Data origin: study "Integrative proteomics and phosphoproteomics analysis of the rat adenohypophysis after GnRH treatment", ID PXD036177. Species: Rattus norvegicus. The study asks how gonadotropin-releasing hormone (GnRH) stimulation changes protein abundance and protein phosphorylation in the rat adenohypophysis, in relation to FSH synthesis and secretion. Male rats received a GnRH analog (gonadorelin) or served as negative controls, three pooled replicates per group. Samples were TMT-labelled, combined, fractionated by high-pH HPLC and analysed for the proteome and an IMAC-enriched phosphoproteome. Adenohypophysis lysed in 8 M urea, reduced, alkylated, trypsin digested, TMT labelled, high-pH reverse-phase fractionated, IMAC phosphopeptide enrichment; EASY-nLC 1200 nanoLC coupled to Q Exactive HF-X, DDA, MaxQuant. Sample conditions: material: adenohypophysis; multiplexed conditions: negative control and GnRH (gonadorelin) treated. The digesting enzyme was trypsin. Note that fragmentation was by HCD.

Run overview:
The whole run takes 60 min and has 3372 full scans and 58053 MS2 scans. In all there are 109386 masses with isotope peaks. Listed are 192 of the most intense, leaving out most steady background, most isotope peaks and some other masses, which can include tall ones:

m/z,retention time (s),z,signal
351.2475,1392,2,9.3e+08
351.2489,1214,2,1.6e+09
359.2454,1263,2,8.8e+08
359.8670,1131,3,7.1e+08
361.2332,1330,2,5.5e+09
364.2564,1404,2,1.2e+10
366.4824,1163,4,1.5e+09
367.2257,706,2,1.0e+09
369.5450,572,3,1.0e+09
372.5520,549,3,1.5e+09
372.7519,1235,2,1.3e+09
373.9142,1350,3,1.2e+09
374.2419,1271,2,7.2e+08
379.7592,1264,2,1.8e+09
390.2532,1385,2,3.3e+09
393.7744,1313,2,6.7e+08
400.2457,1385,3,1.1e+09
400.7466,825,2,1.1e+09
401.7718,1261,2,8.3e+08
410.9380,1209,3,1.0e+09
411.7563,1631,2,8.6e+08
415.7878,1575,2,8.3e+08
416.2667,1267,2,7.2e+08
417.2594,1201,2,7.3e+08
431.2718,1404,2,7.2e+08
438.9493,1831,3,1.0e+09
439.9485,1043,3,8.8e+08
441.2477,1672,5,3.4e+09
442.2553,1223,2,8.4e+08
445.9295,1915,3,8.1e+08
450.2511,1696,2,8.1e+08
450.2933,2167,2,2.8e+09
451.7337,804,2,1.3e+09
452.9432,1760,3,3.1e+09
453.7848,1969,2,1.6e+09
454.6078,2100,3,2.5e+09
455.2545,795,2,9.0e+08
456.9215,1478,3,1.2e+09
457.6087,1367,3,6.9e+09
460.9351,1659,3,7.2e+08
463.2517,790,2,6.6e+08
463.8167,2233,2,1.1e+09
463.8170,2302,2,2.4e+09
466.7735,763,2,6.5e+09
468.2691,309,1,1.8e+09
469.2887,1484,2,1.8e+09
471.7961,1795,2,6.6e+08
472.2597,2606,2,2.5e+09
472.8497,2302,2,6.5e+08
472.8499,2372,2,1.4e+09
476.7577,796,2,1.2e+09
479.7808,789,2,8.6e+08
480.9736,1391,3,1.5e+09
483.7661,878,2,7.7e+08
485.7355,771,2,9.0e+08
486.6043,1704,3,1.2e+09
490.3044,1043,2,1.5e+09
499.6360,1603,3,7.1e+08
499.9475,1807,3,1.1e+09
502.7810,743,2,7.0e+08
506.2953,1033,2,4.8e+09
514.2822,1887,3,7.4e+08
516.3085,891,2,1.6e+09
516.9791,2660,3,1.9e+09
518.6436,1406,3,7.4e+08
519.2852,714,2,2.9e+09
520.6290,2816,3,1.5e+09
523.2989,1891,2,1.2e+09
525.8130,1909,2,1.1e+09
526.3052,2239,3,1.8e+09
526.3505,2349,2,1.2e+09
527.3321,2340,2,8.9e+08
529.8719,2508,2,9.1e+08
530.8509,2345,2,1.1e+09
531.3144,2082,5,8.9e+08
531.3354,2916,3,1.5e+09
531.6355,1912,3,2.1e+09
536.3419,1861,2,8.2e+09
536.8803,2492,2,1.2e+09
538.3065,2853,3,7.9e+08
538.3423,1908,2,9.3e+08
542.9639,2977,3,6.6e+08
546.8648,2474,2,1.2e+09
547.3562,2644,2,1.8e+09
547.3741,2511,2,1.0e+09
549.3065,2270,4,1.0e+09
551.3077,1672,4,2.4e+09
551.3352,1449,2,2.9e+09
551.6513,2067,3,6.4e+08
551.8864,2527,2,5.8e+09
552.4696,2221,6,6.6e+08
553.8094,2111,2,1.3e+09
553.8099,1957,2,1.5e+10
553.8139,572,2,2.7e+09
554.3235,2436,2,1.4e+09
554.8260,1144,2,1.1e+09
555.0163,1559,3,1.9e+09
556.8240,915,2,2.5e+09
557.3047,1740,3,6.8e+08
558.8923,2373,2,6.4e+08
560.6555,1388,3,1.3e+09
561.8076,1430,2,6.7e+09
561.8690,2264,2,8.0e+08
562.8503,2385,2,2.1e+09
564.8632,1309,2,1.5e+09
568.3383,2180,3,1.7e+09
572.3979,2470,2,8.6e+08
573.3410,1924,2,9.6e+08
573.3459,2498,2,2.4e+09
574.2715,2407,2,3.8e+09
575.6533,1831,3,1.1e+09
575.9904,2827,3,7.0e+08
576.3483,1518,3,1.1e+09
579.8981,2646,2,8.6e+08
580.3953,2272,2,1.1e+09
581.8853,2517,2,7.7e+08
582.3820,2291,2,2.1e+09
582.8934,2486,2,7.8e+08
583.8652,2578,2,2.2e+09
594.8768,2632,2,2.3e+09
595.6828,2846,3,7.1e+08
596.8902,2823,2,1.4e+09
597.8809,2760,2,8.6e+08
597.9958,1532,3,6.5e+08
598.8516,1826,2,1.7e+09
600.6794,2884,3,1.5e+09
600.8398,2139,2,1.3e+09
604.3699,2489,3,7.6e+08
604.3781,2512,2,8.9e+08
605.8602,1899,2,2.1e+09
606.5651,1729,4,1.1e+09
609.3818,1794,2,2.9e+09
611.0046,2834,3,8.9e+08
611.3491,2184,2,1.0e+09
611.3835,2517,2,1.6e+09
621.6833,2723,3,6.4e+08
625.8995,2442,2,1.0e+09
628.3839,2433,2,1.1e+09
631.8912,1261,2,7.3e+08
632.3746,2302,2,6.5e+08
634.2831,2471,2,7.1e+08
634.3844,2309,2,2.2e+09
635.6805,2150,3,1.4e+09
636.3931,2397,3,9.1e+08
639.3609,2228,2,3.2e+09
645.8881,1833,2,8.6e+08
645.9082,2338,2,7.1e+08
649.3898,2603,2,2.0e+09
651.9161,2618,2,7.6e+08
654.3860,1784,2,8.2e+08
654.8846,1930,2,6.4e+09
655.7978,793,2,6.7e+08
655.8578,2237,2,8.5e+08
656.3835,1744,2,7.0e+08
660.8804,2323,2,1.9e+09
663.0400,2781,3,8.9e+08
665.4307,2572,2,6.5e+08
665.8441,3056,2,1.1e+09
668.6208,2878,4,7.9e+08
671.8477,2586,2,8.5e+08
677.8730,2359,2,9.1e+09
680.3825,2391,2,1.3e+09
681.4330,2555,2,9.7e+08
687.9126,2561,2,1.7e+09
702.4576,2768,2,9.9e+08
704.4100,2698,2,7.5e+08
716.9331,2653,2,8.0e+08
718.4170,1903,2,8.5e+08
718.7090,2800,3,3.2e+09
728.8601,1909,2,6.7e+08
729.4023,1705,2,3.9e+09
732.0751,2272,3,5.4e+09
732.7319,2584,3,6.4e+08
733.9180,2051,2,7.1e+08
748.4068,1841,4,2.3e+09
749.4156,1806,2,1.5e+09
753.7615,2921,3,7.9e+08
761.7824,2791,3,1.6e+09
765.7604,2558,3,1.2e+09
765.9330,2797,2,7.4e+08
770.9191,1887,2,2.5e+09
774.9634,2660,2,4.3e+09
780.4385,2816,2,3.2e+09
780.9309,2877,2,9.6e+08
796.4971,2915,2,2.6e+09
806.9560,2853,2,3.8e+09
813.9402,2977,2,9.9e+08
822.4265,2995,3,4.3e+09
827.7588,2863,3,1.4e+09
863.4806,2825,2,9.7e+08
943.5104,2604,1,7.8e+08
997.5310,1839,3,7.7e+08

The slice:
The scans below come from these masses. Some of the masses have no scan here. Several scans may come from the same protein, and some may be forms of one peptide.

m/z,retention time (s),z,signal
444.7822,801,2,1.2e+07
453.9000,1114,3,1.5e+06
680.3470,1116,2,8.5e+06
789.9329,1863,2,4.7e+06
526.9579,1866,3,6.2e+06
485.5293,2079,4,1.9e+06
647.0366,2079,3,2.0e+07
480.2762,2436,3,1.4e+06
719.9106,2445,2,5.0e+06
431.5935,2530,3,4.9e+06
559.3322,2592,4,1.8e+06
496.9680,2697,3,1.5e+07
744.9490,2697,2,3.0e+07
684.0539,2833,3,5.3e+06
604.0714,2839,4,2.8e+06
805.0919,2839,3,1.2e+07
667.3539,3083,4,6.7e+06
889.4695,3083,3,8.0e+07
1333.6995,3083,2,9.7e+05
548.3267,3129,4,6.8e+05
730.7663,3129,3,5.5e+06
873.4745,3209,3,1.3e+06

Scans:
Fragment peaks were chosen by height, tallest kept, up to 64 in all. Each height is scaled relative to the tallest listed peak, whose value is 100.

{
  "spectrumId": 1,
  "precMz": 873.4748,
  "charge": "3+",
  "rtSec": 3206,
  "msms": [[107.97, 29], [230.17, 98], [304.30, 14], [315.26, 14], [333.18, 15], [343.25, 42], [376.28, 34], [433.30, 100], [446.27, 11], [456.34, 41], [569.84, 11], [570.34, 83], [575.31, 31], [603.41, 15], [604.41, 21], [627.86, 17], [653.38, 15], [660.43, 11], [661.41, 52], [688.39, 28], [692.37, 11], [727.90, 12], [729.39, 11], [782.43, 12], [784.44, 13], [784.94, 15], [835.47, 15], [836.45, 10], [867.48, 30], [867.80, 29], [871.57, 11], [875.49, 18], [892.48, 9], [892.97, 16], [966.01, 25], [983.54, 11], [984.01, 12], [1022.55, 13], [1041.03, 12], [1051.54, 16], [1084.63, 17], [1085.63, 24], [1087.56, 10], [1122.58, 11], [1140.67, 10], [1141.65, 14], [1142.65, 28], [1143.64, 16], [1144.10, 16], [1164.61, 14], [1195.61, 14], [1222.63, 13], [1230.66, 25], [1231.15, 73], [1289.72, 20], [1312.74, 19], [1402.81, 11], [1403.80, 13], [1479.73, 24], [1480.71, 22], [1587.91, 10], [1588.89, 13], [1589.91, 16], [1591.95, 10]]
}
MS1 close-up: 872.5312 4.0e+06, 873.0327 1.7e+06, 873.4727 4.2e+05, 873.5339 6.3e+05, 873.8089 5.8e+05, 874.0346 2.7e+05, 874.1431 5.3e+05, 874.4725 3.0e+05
Fragment assignments:
376.28,y1 +K[TMT6plex]
653.38,y3 +NY
782.43,y4 +E
570.34,y5(2+) +K[TMT6plex]
627.86,y6(2+) +D
692.37,y7(2+) +E
727.90,y8(2+) +A
784.44,y9(2+) +L
892.48,y11(2+) +SE
966.01,y12(2+) +F
1022.55,y13(2+) +L
1143.64,y15(2+) +LE
333.18,b1 +[TMT6plex]-C
446.27,b2 +L
575.31,b3 +E
688.39,b4 +L
835.47,b5 +F
1051.54,b7 +SE
1164.61,b8 +L
1479.73,b11 +AED
983.54,b13(2+) +K[TMT6plex]E
867.48,p-18(3+)
867.80,p-17(3+)
230.17,tag ion
784.94,y9(2+) isotope
892.97,y11(2+) isotope
Assignment: [TMT6plex]-CLELFSELAEDK[TMT6plex]ENYK[TMT6plex] (high)

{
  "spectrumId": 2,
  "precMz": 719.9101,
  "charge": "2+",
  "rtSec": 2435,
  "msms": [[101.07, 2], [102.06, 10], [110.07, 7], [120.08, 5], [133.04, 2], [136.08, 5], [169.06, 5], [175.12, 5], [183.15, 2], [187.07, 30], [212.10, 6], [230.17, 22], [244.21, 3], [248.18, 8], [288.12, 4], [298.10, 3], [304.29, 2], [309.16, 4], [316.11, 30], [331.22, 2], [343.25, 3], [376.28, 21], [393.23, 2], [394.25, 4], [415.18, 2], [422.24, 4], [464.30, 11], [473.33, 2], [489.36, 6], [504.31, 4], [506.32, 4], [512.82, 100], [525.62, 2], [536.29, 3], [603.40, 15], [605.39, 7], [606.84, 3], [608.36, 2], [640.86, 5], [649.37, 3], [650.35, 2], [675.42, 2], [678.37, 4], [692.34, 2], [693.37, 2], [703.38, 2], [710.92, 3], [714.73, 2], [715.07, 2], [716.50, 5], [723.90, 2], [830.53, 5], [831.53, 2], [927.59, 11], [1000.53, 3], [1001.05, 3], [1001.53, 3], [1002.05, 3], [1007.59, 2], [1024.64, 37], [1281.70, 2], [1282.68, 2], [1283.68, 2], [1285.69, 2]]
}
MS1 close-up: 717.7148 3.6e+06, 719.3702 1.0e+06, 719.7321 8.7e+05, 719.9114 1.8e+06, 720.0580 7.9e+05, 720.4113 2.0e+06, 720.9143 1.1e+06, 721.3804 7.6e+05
Fragment assignments:
376.28,y1 +K[TMT6plex]
489.36,y2 +I
603.40,y3 +N
830.53,y5 +NI
927.59,y6 +P
464.30,y6(2+)
1024.64,y7 +P
512.82,y7(2+)
187.07,b2 +[Acetyl]-SG
316.11,b3 +E
415.18,b4 +V
504.31,y7-17(2+)
169.06,b2-18
298.10,b3-18
102.06,a1
288.12,a3
212.10,internal PN
309.16,internal PPN
422.24,internal PPNI
536.29,internal PPNIN
649.37,internal PPNINI
230.17,tag ion
Assignment: [Acetyl]-SGEVPPNINIK[TMT6plex] (high)

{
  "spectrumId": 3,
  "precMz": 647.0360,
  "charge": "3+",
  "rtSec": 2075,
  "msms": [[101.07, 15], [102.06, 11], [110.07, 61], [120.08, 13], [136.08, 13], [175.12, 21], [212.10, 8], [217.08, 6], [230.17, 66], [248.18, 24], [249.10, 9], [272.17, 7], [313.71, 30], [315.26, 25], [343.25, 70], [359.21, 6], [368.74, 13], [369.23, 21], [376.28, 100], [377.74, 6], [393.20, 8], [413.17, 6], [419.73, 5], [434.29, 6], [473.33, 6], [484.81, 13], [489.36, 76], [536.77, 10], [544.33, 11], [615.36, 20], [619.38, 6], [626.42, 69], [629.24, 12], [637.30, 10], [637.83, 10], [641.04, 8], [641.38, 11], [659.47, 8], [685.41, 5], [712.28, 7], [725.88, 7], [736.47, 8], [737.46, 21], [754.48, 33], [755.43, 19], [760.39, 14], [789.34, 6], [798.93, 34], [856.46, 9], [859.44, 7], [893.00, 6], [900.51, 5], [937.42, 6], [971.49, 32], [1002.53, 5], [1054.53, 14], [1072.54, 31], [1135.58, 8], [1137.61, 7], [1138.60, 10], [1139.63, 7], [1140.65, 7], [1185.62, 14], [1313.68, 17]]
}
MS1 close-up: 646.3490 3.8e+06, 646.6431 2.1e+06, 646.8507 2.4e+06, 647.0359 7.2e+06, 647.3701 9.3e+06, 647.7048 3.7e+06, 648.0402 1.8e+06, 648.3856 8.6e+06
Fragment assignments:
376.28,y1 +K[TMT6plex]
489.36,y2 +I
626.42,y3 +H
313.71,y3(2+)
754.48,y4 +Q
377.74,y4(2+)
484.81,y6(2+) +TI
798.93,y12(2+)
343.25,b1 +[TMT6plex]-I
856.46,b6
971.49,b7 +D
1072.54,b8 +T
1185.62,b9 +I
1313.68,b10 +Q
725.88,b11(2+) +H
736.47,y4-18
737.46,y4-17
369.23,y4-17(2+)
1054.53,b8-18
315.26,a1
641.04,p-18(3+)
217.08,internal TD
413.17,internal PGEE
629.24,internal PGEETD
101.07,imm. Q
102.06,imm. E
110.07,imm. H
230.17,tag ion
Assignment: [TMT6plex]-IPGEETDTIQHIK[TMT6plex] (high)

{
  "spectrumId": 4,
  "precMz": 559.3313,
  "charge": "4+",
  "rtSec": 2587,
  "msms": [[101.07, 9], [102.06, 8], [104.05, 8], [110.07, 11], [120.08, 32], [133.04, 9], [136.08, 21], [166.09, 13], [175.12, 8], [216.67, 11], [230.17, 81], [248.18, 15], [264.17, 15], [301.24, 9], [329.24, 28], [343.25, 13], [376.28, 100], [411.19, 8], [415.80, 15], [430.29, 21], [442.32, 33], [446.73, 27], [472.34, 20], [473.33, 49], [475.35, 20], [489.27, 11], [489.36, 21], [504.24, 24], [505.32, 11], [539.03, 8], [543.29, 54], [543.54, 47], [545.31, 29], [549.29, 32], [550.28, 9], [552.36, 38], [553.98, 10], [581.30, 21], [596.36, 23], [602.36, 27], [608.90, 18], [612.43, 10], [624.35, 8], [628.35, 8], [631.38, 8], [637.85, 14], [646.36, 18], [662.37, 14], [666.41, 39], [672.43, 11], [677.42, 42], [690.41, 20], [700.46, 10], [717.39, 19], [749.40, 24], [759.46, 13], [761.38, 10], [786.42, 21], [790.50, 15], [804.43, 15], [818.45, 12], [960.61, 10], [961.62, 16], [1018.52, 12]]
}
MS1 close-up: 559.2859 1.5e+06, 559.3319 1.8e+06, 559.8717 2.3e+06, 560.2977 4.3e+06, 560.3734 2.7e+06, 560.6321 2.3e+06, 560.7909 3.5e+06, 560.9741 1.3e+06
Fragment assignments:
376.28,y1 +K[TMT6plex]
473.33,y2 +P
415.80,y3(2+) +K[TMT6plex]
472.34,y4(2+) +I
552.36,y5(2+) +C[Carbamidomethyl]
608.90,y6(2+) +L
666.41,y7(2+) +D
759.46,y9(2+) +SV
602.36,y12(3+) +DTA
430.29,b2 +[TMT6plex]-SL
545.31,b3 +D
646.36,b4 +T
717.39,b5 +A
804.43,b6 +S
1018.52,b8 +VD
628.35,b4-18
786.42,b6-18
631.38,internal C[Carbamidomethyl]IK[TMT6plex]
133.04,imm. C(cam)
230.17,tag ion
Assignment: [TMT6plex]-SLDTASVDLC[Carbamidomethyl]IK[TMT6plex]PK[TMT6plex] (high)

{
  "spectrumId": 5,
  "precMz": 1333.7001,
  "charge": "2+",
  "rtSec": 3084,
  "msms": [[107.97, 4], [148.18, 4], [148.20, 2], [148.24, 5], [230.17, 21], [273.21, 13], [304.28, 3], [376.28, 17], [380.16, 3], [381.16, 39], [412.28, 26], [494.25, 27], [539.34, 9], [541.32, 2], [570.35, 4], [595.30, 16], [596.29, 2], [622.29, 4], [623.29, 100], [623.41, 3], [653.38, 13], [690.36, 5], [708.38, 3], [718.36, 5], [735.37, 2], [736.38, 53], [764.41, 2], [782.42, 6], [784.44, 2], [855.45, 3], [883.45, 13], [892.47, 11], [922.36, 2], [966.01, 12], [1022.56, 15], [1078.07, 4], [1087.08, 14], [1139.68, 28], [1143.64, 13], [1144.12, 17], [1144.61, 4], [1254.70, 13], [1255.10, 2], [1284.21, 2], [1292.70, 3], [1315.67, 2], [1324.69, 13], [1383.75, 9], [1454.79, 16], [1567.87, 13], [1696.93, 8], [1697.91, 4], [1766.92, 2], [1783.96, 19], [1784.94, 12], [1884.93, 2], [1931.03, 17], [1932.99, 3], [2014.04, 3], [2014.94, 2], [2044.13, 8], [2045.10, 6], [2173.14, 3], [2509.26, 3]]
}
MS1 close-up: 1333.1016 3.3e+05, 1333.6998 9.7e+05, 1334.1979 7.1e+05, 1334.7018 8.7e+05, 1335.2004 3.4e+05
Compared with scan 1, this peptide measures about 47.98 Da heavier. Recurring here: scan 1's y1, y3, y4, y9(2+), y11(2+), y12(2+), y13(2+) and y15(2+). Shifted by that mass: scan 1's b1 to 381.16, b2 to 494.25, b3 to 623.29, b4 to 736.38, b5 to 883.45.
Fragment assignments:
376.28,y1 +K[TMT6plex]
539.34,y2 +Y
653.38,y3 +N
782.42,y4 +E
1139.68,y5 +K[TMT6plex]
1254.70,y6 +D
1383.75,y7 +E
1454.79,y8 +A
1567.87,y9 +L
784.44,y9(2+)
1696.93,y10 +E
1783.96,y11 +S
892.47,y11(2+)
1931.03,y12 +F
966.01,y12(2+)
2044.13,y13 +L
1022.56,y13(2+)
2173.14,y14 +E
1087.08,y14(2+)
1143.64,y15(2+) +L
381.16,b1 +[TMT6plex]-C[Trioxidation]
494.25,b2 +L
623.29,b3 +E
736.38,b4 +L
883.45,b5 +F
2014.04,b13
764.41,y4-18
1766.92,y11-17
1078.07,y14-18(2+)
718.36,b4-18
595.30,a3
708.38,a4
855.45,a5
1324.69,p-18(2+)
230.17,tag ion
Assignment: [TMT6plex]-C[Trioxidation]LELFSELAEDK[TMT6plex]ENYK[TMT6plex] (fairly high)

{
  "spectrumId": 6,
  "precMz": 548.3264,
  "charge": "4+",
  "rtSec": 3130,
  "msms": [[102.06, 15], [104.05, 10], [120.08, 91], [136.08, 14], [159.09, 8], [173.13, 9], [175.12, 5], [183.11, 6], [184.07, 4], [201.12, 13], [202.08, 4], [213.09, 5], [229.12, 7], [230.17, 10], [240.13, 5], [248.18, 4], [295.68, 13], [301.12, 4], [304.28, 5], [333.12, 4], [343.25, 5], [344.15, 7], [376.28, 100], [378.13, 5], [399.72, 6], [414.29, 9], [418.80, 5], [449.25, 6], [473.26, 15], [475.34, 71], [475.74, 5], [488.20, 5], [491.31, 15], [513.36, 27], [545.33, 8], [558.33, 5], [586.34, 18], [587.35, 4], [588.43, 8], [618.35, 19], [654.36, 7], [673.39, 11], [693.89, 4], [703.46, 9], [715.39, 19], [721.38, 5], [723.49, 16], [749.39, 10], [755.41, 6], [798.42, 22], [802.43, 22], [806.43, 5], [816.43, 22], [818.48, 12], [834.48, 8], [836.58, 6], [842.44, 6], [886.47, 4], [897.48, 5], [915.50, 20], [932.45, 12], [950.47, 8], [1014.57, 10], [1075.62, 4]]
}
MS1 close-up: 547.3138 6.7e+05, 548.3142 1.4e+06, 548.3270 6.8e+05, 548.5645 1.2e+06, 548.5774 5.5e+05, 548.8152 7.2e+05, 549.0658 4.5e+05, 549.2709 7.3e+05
Fragment assignments:
376.28,y1 +K[TMT6plex]
491.31,y2 +D
654.36,y3 +Y
755.41,y4 +T
842.44,y5 +S
414.29,b2 +[TMT6plex]-AI
513.36,b3 +V
723.49,b5 +PI
836.58,b6 +L
301.12,internal DAN
136.08,imm. Y
230.17,tag ion
Assignment: [TMT6plex]-AIVPILLDANVSTYDK[TMT6plex] (high)
Looks chimeric with: [TMT6plex]-ENIETVVTGSLDDLVK[TMT6plex], charge 4, m/z 548.31; its peaks: b2 473.26, y2 475.34, b3 586.34, y3 588.43, y4 703.46, b5 816.43, y5 818.48, b6 915.50, b7 1014.57, y8 1075.62

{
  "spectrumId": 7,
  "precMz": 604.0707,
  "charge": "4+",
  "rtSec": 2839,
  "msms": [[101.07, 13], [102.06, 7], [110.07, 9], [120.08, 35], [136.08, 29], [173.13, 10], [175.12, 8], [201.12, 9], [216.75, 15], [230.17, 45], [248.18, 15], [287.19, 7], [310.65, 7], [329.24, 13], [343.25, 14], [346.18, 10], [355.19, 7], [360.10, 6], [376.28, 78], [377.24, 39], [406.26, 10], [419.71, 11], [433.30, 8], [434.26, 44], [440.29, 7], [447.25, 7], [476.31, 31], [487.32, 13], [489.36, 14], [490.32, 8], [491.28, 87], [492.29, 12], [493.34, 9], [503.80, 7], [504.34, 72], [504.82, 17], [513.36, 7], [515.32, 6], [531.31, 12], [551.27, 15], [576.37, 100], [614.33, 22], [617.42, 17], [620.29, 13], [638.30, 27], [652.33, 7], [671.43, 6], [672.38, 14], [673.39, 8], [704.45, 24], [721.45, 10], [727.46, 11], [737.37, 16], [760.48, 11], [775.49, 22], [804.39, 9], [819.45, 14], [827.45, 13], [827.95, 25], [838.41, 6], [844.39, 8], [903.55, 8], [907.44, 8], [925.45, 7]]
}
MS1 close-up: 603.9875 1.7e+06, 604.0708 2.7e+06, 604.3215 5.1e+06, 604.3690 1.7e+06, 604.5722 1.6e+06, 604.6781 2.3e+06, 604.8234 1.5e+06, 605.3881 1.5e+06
Fragment assignments:
376.28,y1 +K[TMT6plex]
504.34,y2 +Q
617.42,y3 +I
704.45,y4 +S
775.49,y5 +A
903.55,y6 +Q
551.27,b3 +[TMT6plex]-SSM[Oxidation]
638.30,b4 +S
737.37,b5 +V
838.41,b6 +T
925.45,b7 +S
620.29,b4-18
907.44,b7-18
360.10,internal EDD
101.07,imm. Q
102.06,imm. E
230.17,tag ion
Assignment: [TMT6plex]-SSM[Oxidation]SVTSLEDDLQASIQK[TMT6plex] (high)

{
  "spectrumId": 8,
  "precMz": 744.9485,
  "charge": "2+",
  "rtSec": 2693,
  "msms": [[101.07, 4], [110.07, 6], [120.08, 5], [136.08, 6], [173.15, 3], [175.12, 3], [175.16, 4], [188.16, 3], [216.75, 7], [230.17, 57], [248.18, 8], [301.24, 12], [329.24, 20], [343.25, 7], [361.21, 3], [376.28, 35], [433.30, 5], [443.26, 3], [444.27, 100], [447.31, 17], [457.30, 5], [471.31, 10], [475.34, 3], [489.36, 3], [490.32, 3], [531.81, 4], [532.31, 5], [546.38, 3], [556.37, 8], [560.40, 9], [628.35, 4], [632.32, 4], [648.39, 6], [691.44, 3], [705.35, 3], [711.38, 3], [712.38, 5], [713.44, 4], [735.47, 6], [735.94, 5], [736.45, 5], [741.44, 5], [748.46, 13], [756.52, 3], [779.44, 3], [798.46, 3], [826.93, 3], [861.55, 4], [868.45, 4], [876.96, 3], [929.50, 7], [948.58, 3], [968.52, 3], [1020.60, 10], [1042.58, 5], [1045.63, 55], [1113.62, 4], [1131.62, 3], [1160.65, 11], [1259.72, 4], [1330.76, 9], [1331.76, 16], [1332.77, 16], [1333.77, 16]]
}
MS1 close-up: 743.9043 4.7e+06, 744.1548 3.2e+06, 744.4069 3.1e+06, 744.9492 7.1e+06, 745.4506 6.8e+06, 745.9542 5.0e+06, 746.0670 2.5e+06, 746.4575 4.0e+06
Fragment assignments:
376.28,y1 +K[TMT6plex]
447.31,y2 +A
560.40,y3 +I
691.44,y4 +M
748.46,y5 +G
861.55,y6 +L
948.58,y7 +S
1045.63,y8 +P
1160.65,y9 +D
329.24,b1 +[TMT6plex]-V
444.27,b2 +D
628.35,b4 +PS
741.44,b5 +L
798.46,b6 +G
929.50,b7 +M
1042.58,b8 +I
1113.62,b9 +A
301.24,a1
713.44,a5
735.94,p-18(2+)
230.17,tag ion
Assignment: [TMT6plex]-VDPSLGMIAK[TMT6plex] (high)

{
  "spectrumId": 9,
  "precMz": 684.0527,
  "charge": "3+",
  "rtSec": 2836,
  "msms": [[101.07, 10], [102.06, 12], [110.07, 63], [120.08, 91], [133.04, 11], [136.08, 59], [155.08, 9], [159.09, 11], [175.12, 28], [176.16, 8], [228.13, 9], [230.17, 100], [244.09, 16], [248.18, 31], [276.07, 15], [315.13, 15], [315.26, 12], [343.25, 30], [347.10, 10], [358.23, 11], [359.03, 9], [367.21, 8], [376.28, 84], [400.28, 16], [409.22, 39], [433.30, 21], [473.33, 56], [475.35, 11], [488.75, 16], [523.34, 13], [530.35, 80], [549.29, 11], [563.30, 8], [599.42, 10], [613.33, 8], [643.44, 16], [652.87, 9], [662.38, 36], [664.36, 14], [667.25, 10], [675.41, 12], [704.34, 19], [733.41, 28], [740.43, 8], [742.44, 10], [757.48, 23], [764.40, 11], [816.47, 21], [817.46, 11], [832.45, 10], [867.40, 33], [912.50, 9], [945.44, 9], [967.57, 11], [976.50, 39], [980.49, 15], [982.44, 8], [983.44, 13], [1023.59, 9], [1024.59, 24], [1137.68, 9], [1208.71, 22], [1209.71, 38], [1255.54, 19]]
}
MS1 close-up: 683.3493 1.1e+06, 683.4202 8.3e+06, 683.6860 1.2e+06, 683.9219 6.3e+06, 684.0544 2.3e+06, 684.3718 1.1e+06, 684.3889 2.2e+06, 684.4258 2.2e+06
Fragment assignments:
376.28,y1 +K[TMT6plex]
473.33,y2 +P
530.35,y3 +G
757.48,y5 +NL
549.29,b3 +[TMT6plex]-M[Oxidation]TA
662.38,b4 +L
733.41,b5 +A
976.50,b7 +QD
912.50,b7-64
315.13,internal AQD
101.07,imm. Q
120.08,imm. F
230.17,tag ion
Assignment: [TMT6plex]-M[Oxidation]TALAQDFAVNLGPK[TMT6plex] (high)

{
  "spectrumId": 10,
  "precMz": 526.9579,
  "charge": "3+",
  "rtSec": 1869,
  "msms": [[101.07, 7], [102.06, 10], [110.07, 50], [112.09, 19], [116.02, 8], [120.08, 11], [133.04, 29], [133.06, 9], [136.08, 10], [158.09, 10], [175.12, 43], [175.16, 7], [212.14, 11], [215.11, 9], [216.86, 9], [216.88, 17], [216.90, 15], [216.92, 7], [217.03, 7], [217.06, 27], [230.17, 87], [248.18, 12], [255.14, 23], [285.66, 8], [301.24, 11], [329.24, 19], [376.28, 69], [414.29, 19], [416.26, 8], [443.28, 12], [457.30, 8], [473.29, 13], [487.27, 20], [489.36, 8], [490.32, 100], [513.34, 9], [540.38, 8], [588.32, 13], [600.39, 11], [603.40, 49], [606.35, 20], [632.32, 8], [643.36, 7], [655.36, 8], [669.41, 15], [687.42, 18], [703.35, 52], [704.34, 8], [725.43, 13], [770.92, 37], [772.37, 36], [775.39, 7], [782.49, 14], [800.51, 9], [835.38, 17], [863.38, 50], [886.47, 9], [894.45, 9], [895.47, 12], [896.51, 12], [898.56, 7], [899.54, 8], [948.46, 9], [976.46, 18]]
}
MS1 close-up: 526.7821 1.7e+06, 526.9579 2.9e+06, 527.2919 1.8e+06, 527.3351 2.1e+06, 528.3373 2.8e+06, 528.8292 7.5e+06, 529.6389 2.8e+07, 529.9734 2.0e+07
Fragment assignments:
376.28,y1 +K[TMT6plex]
490.32,y2 +N
603.40,y3 +L
487.27,b2 +[TMT6plex]-QE
588.32,b3 +T
703.35,b4 +D
863.38,b5 +C[Carbamidomethyl]
976.46,b6 +L
473.29,y2-17
835.38,a5
948.46,a6
101.07,imm. Q
102.06,imm. E
133.04,imm. C(cam)
230.17,tag ion
Assignment: [TMT6plex]-QETDC[Carbamidomethyl]LLNK[TMT6plex] (high)

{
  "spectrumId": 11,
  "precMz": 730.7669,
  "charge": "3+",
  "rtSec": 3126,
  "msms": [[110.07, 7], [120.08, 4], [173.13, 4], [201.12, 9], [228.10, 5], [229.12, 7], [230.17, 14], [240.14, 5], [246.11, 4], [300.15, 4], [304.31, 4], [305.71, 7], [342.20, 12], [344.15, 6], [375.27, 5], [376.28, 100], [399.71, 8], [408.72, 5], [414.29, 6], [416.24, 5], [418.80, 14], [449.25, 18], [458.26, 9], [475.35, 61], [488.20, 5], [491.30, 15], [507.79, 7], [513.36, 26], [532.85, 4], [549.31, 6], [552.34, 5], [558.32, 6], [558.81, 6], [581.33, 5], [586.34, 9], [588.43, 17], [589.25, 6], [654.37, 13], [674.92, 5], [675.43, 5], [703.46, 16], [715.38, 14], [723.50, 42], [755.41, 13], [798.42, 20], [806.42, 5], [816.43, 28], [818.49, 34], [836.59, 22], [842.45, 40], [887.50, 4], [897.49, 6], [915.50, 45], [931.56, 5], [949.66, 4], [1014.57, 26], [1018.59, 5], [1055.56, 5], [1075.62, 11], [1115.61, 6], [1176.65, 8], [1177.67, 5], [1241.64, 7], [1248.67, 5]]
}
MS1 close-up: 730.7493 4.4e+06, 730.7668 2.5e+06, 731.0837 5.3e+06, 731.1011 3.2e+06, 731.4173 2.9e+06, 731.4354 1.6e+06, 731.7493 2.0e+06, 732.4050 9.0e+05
Same neutral mass as scan 6, at another charge and at about the same time. The peaks in common include that scan's b3, b5, b6, y1, y2, y3, y4 and y5.
Fragment assignments:
376.28,y1 +K[TMT6plex]
491.30,y2 +D
654.37,y3 +Y
755.41,y4 +T
842.45,y5 +S
1055.56,y7 +NV
414.29,b2 +[TMT6plex]-AI
513.36,b3 +V
723.50,b5 +PI
836.59,b6 +L
949.66,b7 +L
300.15,internal LDA
342.20,internal LLD
552.34,internal PILLD
230.17,tag ion
Assignment: [TMT6plex]-AIVPILLDANVSTYDK[TMT6plex] (high)

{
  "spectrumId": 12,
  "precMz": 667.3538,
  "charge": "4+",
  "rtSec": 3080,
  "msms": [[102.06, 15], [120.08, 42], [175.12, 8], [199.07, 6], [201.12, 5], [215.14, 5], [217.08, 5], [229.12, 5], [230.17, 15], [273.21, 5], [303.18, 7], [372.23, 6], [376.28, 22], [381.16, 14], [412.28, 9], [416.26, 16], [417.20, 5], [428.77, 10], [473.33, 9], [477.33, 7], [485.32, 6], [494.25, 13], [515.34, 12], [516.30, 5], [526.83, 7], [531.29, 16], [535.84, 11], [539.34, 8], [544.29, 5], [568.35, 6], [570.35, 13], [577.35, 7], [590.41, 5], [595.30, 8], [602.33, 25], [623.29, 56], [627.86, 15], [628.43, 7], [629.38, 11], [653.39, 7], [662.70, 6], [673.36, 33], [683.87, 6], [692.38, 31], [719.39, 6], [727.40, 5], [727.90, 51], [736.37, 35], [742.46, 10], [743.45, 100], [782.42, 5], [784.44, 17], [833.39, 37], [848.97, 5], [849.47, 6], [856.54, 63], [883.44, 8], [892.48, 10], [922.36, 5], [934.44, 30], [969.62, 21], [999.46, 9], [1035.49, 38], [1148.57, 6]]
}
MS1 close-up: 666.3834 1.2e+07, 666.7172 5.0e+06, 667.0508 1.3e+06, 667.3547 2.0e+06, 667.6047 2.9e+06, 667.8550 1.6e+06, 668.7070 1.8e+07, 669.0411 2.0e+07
The same neutral mass as scan 5, at another charge and at about the same time. The peaks in common include that scan's b4, b5, y1, y2, y3, y4, y9(2+) and y11(2+).
Fragment assignments:
376.28,y1 +K[TMT6plex]
539.34,y2 +Y
653.39,y3 +N
782.42,y4 +E
570.35,y5(2+) +K[TMT6plex]
627.86,y6(2+) +D
692.38,y7(2+) +E
727.90,y8(2+) +A
784.44,y9(2+) +L
848.97,y10(2+) +E
892.48,y11(2+) +S
381.16,b1 +[TMT6plex]-C[Trioxidation]
494.25,b2 +L
623.29,b3 +E
736.37,b4 +L
883.44,b5 +F
719.39,y8-17(2+)
595.30,a3
102.06,imm. E
120.08,imm. F
230.17,tag ion
849.47,y10(2+) isotope
Assignment: [TMT6plex]-C[Trioxidation]LELFSELAEDK[TMT6plex]ENYK[TMT6plex] (fairly high)

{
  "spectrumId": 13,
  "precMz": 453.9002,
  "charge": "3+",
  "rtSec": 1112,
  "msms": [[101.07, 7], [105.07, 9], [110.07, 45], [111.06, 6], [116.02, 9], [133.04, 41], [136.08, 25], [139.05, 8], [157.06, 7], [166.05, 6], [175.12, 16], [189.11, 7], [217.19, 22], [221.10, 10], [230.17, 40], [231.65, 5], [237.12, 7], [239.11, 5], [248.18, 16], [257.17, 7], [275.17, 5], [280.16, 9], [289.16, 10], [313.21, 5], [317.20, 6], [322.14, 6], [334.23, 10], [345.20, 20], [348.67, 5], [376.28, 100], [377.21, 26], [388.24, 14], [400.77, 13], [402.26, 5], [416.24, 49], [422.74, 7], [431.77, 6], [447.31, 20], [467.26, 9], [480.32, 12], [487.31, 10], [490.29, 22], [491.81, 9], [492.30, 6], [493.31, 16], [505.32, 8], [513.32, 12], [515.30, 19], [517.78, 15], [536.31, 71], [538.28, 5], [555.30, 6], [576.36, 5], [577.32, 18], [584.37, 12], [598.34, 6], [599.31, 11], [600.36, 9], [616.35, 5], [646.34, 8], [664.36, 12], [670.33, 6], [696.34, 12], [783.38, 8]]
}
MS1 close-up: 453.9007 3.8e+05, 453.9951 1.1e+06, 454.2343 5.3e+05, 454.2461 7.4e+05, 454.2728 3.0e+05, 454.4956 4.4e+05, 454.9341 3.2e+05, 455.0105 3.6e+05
Fragment assignments:
376.28,y1 +K[TMT6plex]
536.31,y2 +C[Carbamidomethyl]
696.34,y3 +C[Carbamidomethyl]
348.67,y3(2+)
783.38,y4 +S
377.21,b1 +[TMT6plex]-M[Oxidation]
490.29,b2 +L
577.32,b3 +S
664.36,b4 +S
513.32,b3-64
600.36,b4-64
646.34,b4-18
133.04,imm. C(cam)
230.17,tag ion
Assignment: [TMT6plex]-M[Oxidation]LSSC[Carbamidomethyl]C[Carbamidomethyl]K[TMT6plex] (high)

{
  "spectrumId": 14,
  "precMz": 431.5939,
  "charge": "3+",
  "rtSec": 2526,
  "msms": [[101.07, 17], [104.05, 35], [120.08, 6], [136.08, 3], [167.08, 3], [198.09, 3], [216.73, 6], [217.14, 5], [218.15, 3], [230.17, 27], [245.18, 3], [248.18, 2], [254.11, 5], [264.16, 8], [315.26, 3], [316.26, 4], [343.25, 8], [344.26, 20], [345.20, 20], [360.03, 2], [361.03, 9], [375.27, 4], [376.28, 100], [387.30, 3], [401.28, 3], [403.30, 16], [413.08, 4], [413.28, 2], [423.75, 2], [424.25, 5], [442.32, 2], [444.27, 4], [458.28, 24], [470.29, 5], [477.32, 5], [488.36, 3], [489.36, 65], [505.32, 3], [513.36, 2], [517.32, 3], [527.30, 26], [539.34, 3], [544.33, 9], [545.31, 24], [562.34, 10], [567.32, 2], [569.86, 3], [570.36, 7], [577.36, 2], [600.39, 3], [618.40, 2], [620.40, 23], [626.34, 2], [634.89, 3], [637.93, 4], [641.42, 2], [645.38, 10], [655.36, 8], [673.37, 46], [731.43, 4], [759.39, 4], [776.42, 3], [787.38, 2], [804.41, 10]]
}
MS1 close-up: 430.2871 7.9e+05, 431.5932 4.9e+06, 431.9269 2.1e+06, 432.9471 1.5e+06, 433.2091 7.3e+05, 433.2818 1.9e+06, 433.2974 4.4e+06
Fragment assignments:
376.28,y1 +K[TMT6plex]
489.36,y2 +L
245.18,y2(2+)
620.40,y3 +M
345.20,b1 +[TMT6plex]-D
458.28,b2 +L
545.31,b3 +S
673.37,b4 +Q
804.41,b5 +M
731.43,y4-17
527.30,b3-18
655.36,b4-18
787.38,b5-17
517.32,a3
645.38,a4
776.42,a5
101.07,imm. Q
104.05,imm. M
230.17,tag ion
Assignment: [TMT6plex]-DLSQMLK[TMT6plex] (medium) or [TMT6plex]-DLSQMIK[TMT6plex] (very low)
I/L variants: identical fragment masses.

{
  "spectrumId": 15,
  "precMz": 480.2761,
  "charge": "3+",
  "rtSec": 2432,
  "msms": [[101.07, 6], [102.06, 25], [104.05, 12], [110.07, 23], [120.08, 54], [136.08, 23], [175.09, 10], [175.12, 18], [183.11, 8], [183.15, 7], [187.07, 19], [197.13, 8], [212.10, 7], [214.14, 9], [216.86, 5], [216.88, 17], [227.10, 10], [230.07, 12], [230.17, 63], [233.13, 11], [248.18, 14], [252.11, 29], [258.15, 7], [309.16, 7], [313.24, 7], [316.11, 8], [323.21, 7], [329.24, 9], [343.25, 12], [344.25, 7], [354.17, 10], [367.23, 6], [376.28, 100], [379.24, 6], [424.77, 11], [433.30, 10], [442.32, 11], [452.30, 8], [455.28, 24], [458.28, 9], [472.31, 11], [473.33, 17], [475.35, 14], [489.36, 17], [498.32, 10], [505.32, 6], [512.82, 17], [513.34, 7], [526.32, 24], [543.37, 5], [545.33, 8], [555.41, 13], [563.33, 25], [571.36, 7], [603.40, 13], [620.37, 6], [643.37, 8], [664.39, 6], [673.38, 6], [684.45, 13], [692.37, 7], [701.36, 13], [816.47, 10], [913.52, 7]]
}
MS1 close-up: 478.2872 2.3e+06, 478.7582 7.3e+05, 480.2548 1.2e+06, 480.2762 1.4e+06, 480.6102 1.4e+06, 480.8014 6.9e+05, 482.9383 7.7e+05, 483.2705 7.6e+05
The same neutral mass as scan 2, at another charge and at about the same time. Shared peaks include scan 2's b2, b3, y1, y2, y3 and y7(2+).
Fragment assignments:
376.28,y1 +K[TMT6plex]
489.36,y2 +I
603.40,y3 +N
512.82,y7(2+)
187.07,b2 +[Acetyl]-SG
316.11,b3 +E
102.06,a1
309.16,internal PPN
230.17,tag ion
Assignment: [Acetyl]-SGEVPPNINIK[TMT6plex] (high)

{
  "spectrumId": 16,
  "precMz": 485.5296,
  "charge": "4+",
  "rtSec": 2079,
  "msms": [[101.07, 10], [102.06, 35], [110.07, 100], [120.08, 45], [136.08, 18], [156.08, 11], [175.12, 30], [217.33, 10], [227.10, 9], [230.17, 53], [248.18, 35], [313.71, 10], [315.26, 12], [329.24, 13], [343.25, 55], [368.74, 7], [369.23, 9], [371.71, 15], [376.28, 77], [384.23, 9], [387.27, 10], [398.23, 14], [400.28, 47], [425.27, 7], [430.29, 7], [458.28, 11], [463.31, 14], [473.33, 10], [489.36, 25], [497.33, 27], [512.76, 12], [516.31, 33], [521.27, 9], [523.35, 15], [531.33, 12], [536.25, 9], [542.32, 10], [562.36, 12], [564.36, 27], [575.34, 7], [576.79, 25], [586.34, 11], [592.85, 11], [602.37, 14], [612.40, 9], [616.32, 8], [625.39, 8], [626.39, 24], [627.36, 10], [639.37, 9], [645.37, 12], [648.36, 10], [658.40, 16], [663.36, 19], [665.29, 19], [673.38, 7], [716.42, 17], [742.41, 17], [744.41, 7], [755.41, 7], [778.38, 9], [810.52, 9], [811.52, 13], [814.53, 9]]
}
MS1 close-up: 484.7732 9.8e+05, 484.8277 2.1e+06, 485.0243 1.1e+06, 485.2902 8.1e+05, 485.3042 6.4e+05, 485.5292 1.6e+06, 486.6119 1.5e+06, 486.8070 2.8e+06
Same neutral mass as scan 3, in a different charge state and at about the same time. Shared peaks include scan 3's b1, y1, y2 and y3(2+).
Fragment assignments:
376.28,y1 +K[TMT6plex]
489.36,y2 +I
313.71,y3(2+) +H
542.32,y7(2+)
592.85,y8(2+) +T
343.25,b1 +[TMT6plex]-I
497.33,b3 +PG
755.41,b5 +EE
369.23,y4-17(2+)
648.36,y9-18(2+)
315.26,a1
101.07,imm. Q
102.06,imm. E
110.07,imm. H
230.17,tag ion
Assignment: [TMT6plex]-IPGEETDTIQHIK[TMT6plex] (high)

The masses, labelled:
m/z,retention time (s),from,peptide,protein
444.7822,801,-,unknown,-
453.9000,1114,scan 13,[TMT6plex]-M[Oxidation]LSSC[Carbamidomethyl]C[Carbamidomethyl]K[TMT6plex],Stxbp1
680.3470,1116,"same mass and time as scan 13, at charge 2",[TMT6plex]-M[Oxidation]LSSC[Carbamidomethyl]C[Carbamidomethyl]K[TMT6plex],Stxbp1
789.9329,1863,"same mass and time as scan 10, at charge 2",[TMT6plex]-QETDC[Carbamidomethyl]LLNK[TMT6plex],Sms
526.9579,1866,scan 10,[TMT6plex]-QETDC[Carbamidomethyl]LLNK[TMT6plex],Sms
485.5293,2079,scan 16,[TMT6plex]-IPGEETDTIQHIK[TMT6plex],Cpt1a
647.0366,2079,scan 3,[TMT6plex]-IPGEETDTIQHIK[TMT6plex],Cpt1a
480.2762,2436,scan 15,[Acetyl]-SGEVPPNINIK[TMT6plex],Sfxn1
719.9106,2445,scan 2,[Acetyl]-SGEVPPNINIK[TMT6plex],Sfxn1
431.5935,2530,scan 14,[TMT6plex]-DLSQMLK[TMT6plex] (I or L uncertain),Stxbp1 (or a close relative)
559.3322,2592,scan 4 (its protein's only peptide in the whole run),[TMT6plex]-SLDTASVDLC[Carbamidomethyl]IK[TMT6plex]PK[TMT6plex],Tmlhe (rests on one peptide)
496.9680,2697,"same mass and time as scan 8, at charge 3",[TMT6plex]-VDPSLGMIAK[TMT6plex],Cpt1a
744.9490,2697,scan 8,[TMT6plex]-VDPSLGMIAK[TMT6plex],Cpt1a
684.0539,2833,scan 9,[TMT6plex]-M[Oxidation]TALAQDFAVNLGPK[TMT6plex],Cpt1a
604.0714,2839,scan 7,[TMT6plex]-SSM[Oxidation]SVTSLEDDLQASIQK[TMT6plex],Sfxn1
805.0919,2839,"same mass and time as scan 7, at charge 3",[TMT6plex]-SSM[Oxidation]SVTSLEDDLQASIQK[TMT6plex],Sfxn1
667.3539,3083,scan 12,[TMT6plex]-C[Trioxidation]LELFSELAEDK[TMT6plex]ENYK[TMT6plex],Hsp90ab1
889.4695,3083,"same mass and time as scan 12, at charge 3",[TMT6plex]-C[Trioxidation]LELFSELAEDK[TMT6plex]ENYK[TMT6plex],Hsp90ab1
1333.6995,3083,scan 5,[TMT6plex]-C[Trioxidation]LELFSELAEDK[TMT6plex]ENYK[TMT6plex],Hsp90ab1
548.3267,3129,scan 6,[TMT6plex]-AIVPILLDANVSTYDK[TMT6plex],Stxbp1
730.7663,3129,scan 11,[TMT6plex]-AIVPILLDANVSTYDK[TMT6plex],Stxbp1
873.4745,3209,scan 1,[TMT6plex]-CLELFSELAEDK[TMT6plex]ENYK[TMT6plex],Hsp90ab1

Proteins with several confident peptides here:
- Scans 2, 7 and 15: 2 peptides of Sideroflexin-1 (Sfxn1, Q63965). These scans cover residues 2-12 and 291-308 of its 322 residues.
- Scans 3, 8, 9 and 16: 3 peptides of Carnitine O-palmitoyltransferase 1, liver isoform (Cpt1a, P32198). These scans cover residues 77-86, 202-216 and 317-329 of its 773 residues.
- Scans 6, 11, 13 and 14: 3 peptides of Syntaxin-binding protein 1 (Stxbp1, P61765). These scans cover residues 40-46, 326-332 and 389-404 of its 594 residues. 1 of the peptides could also come from a close relative.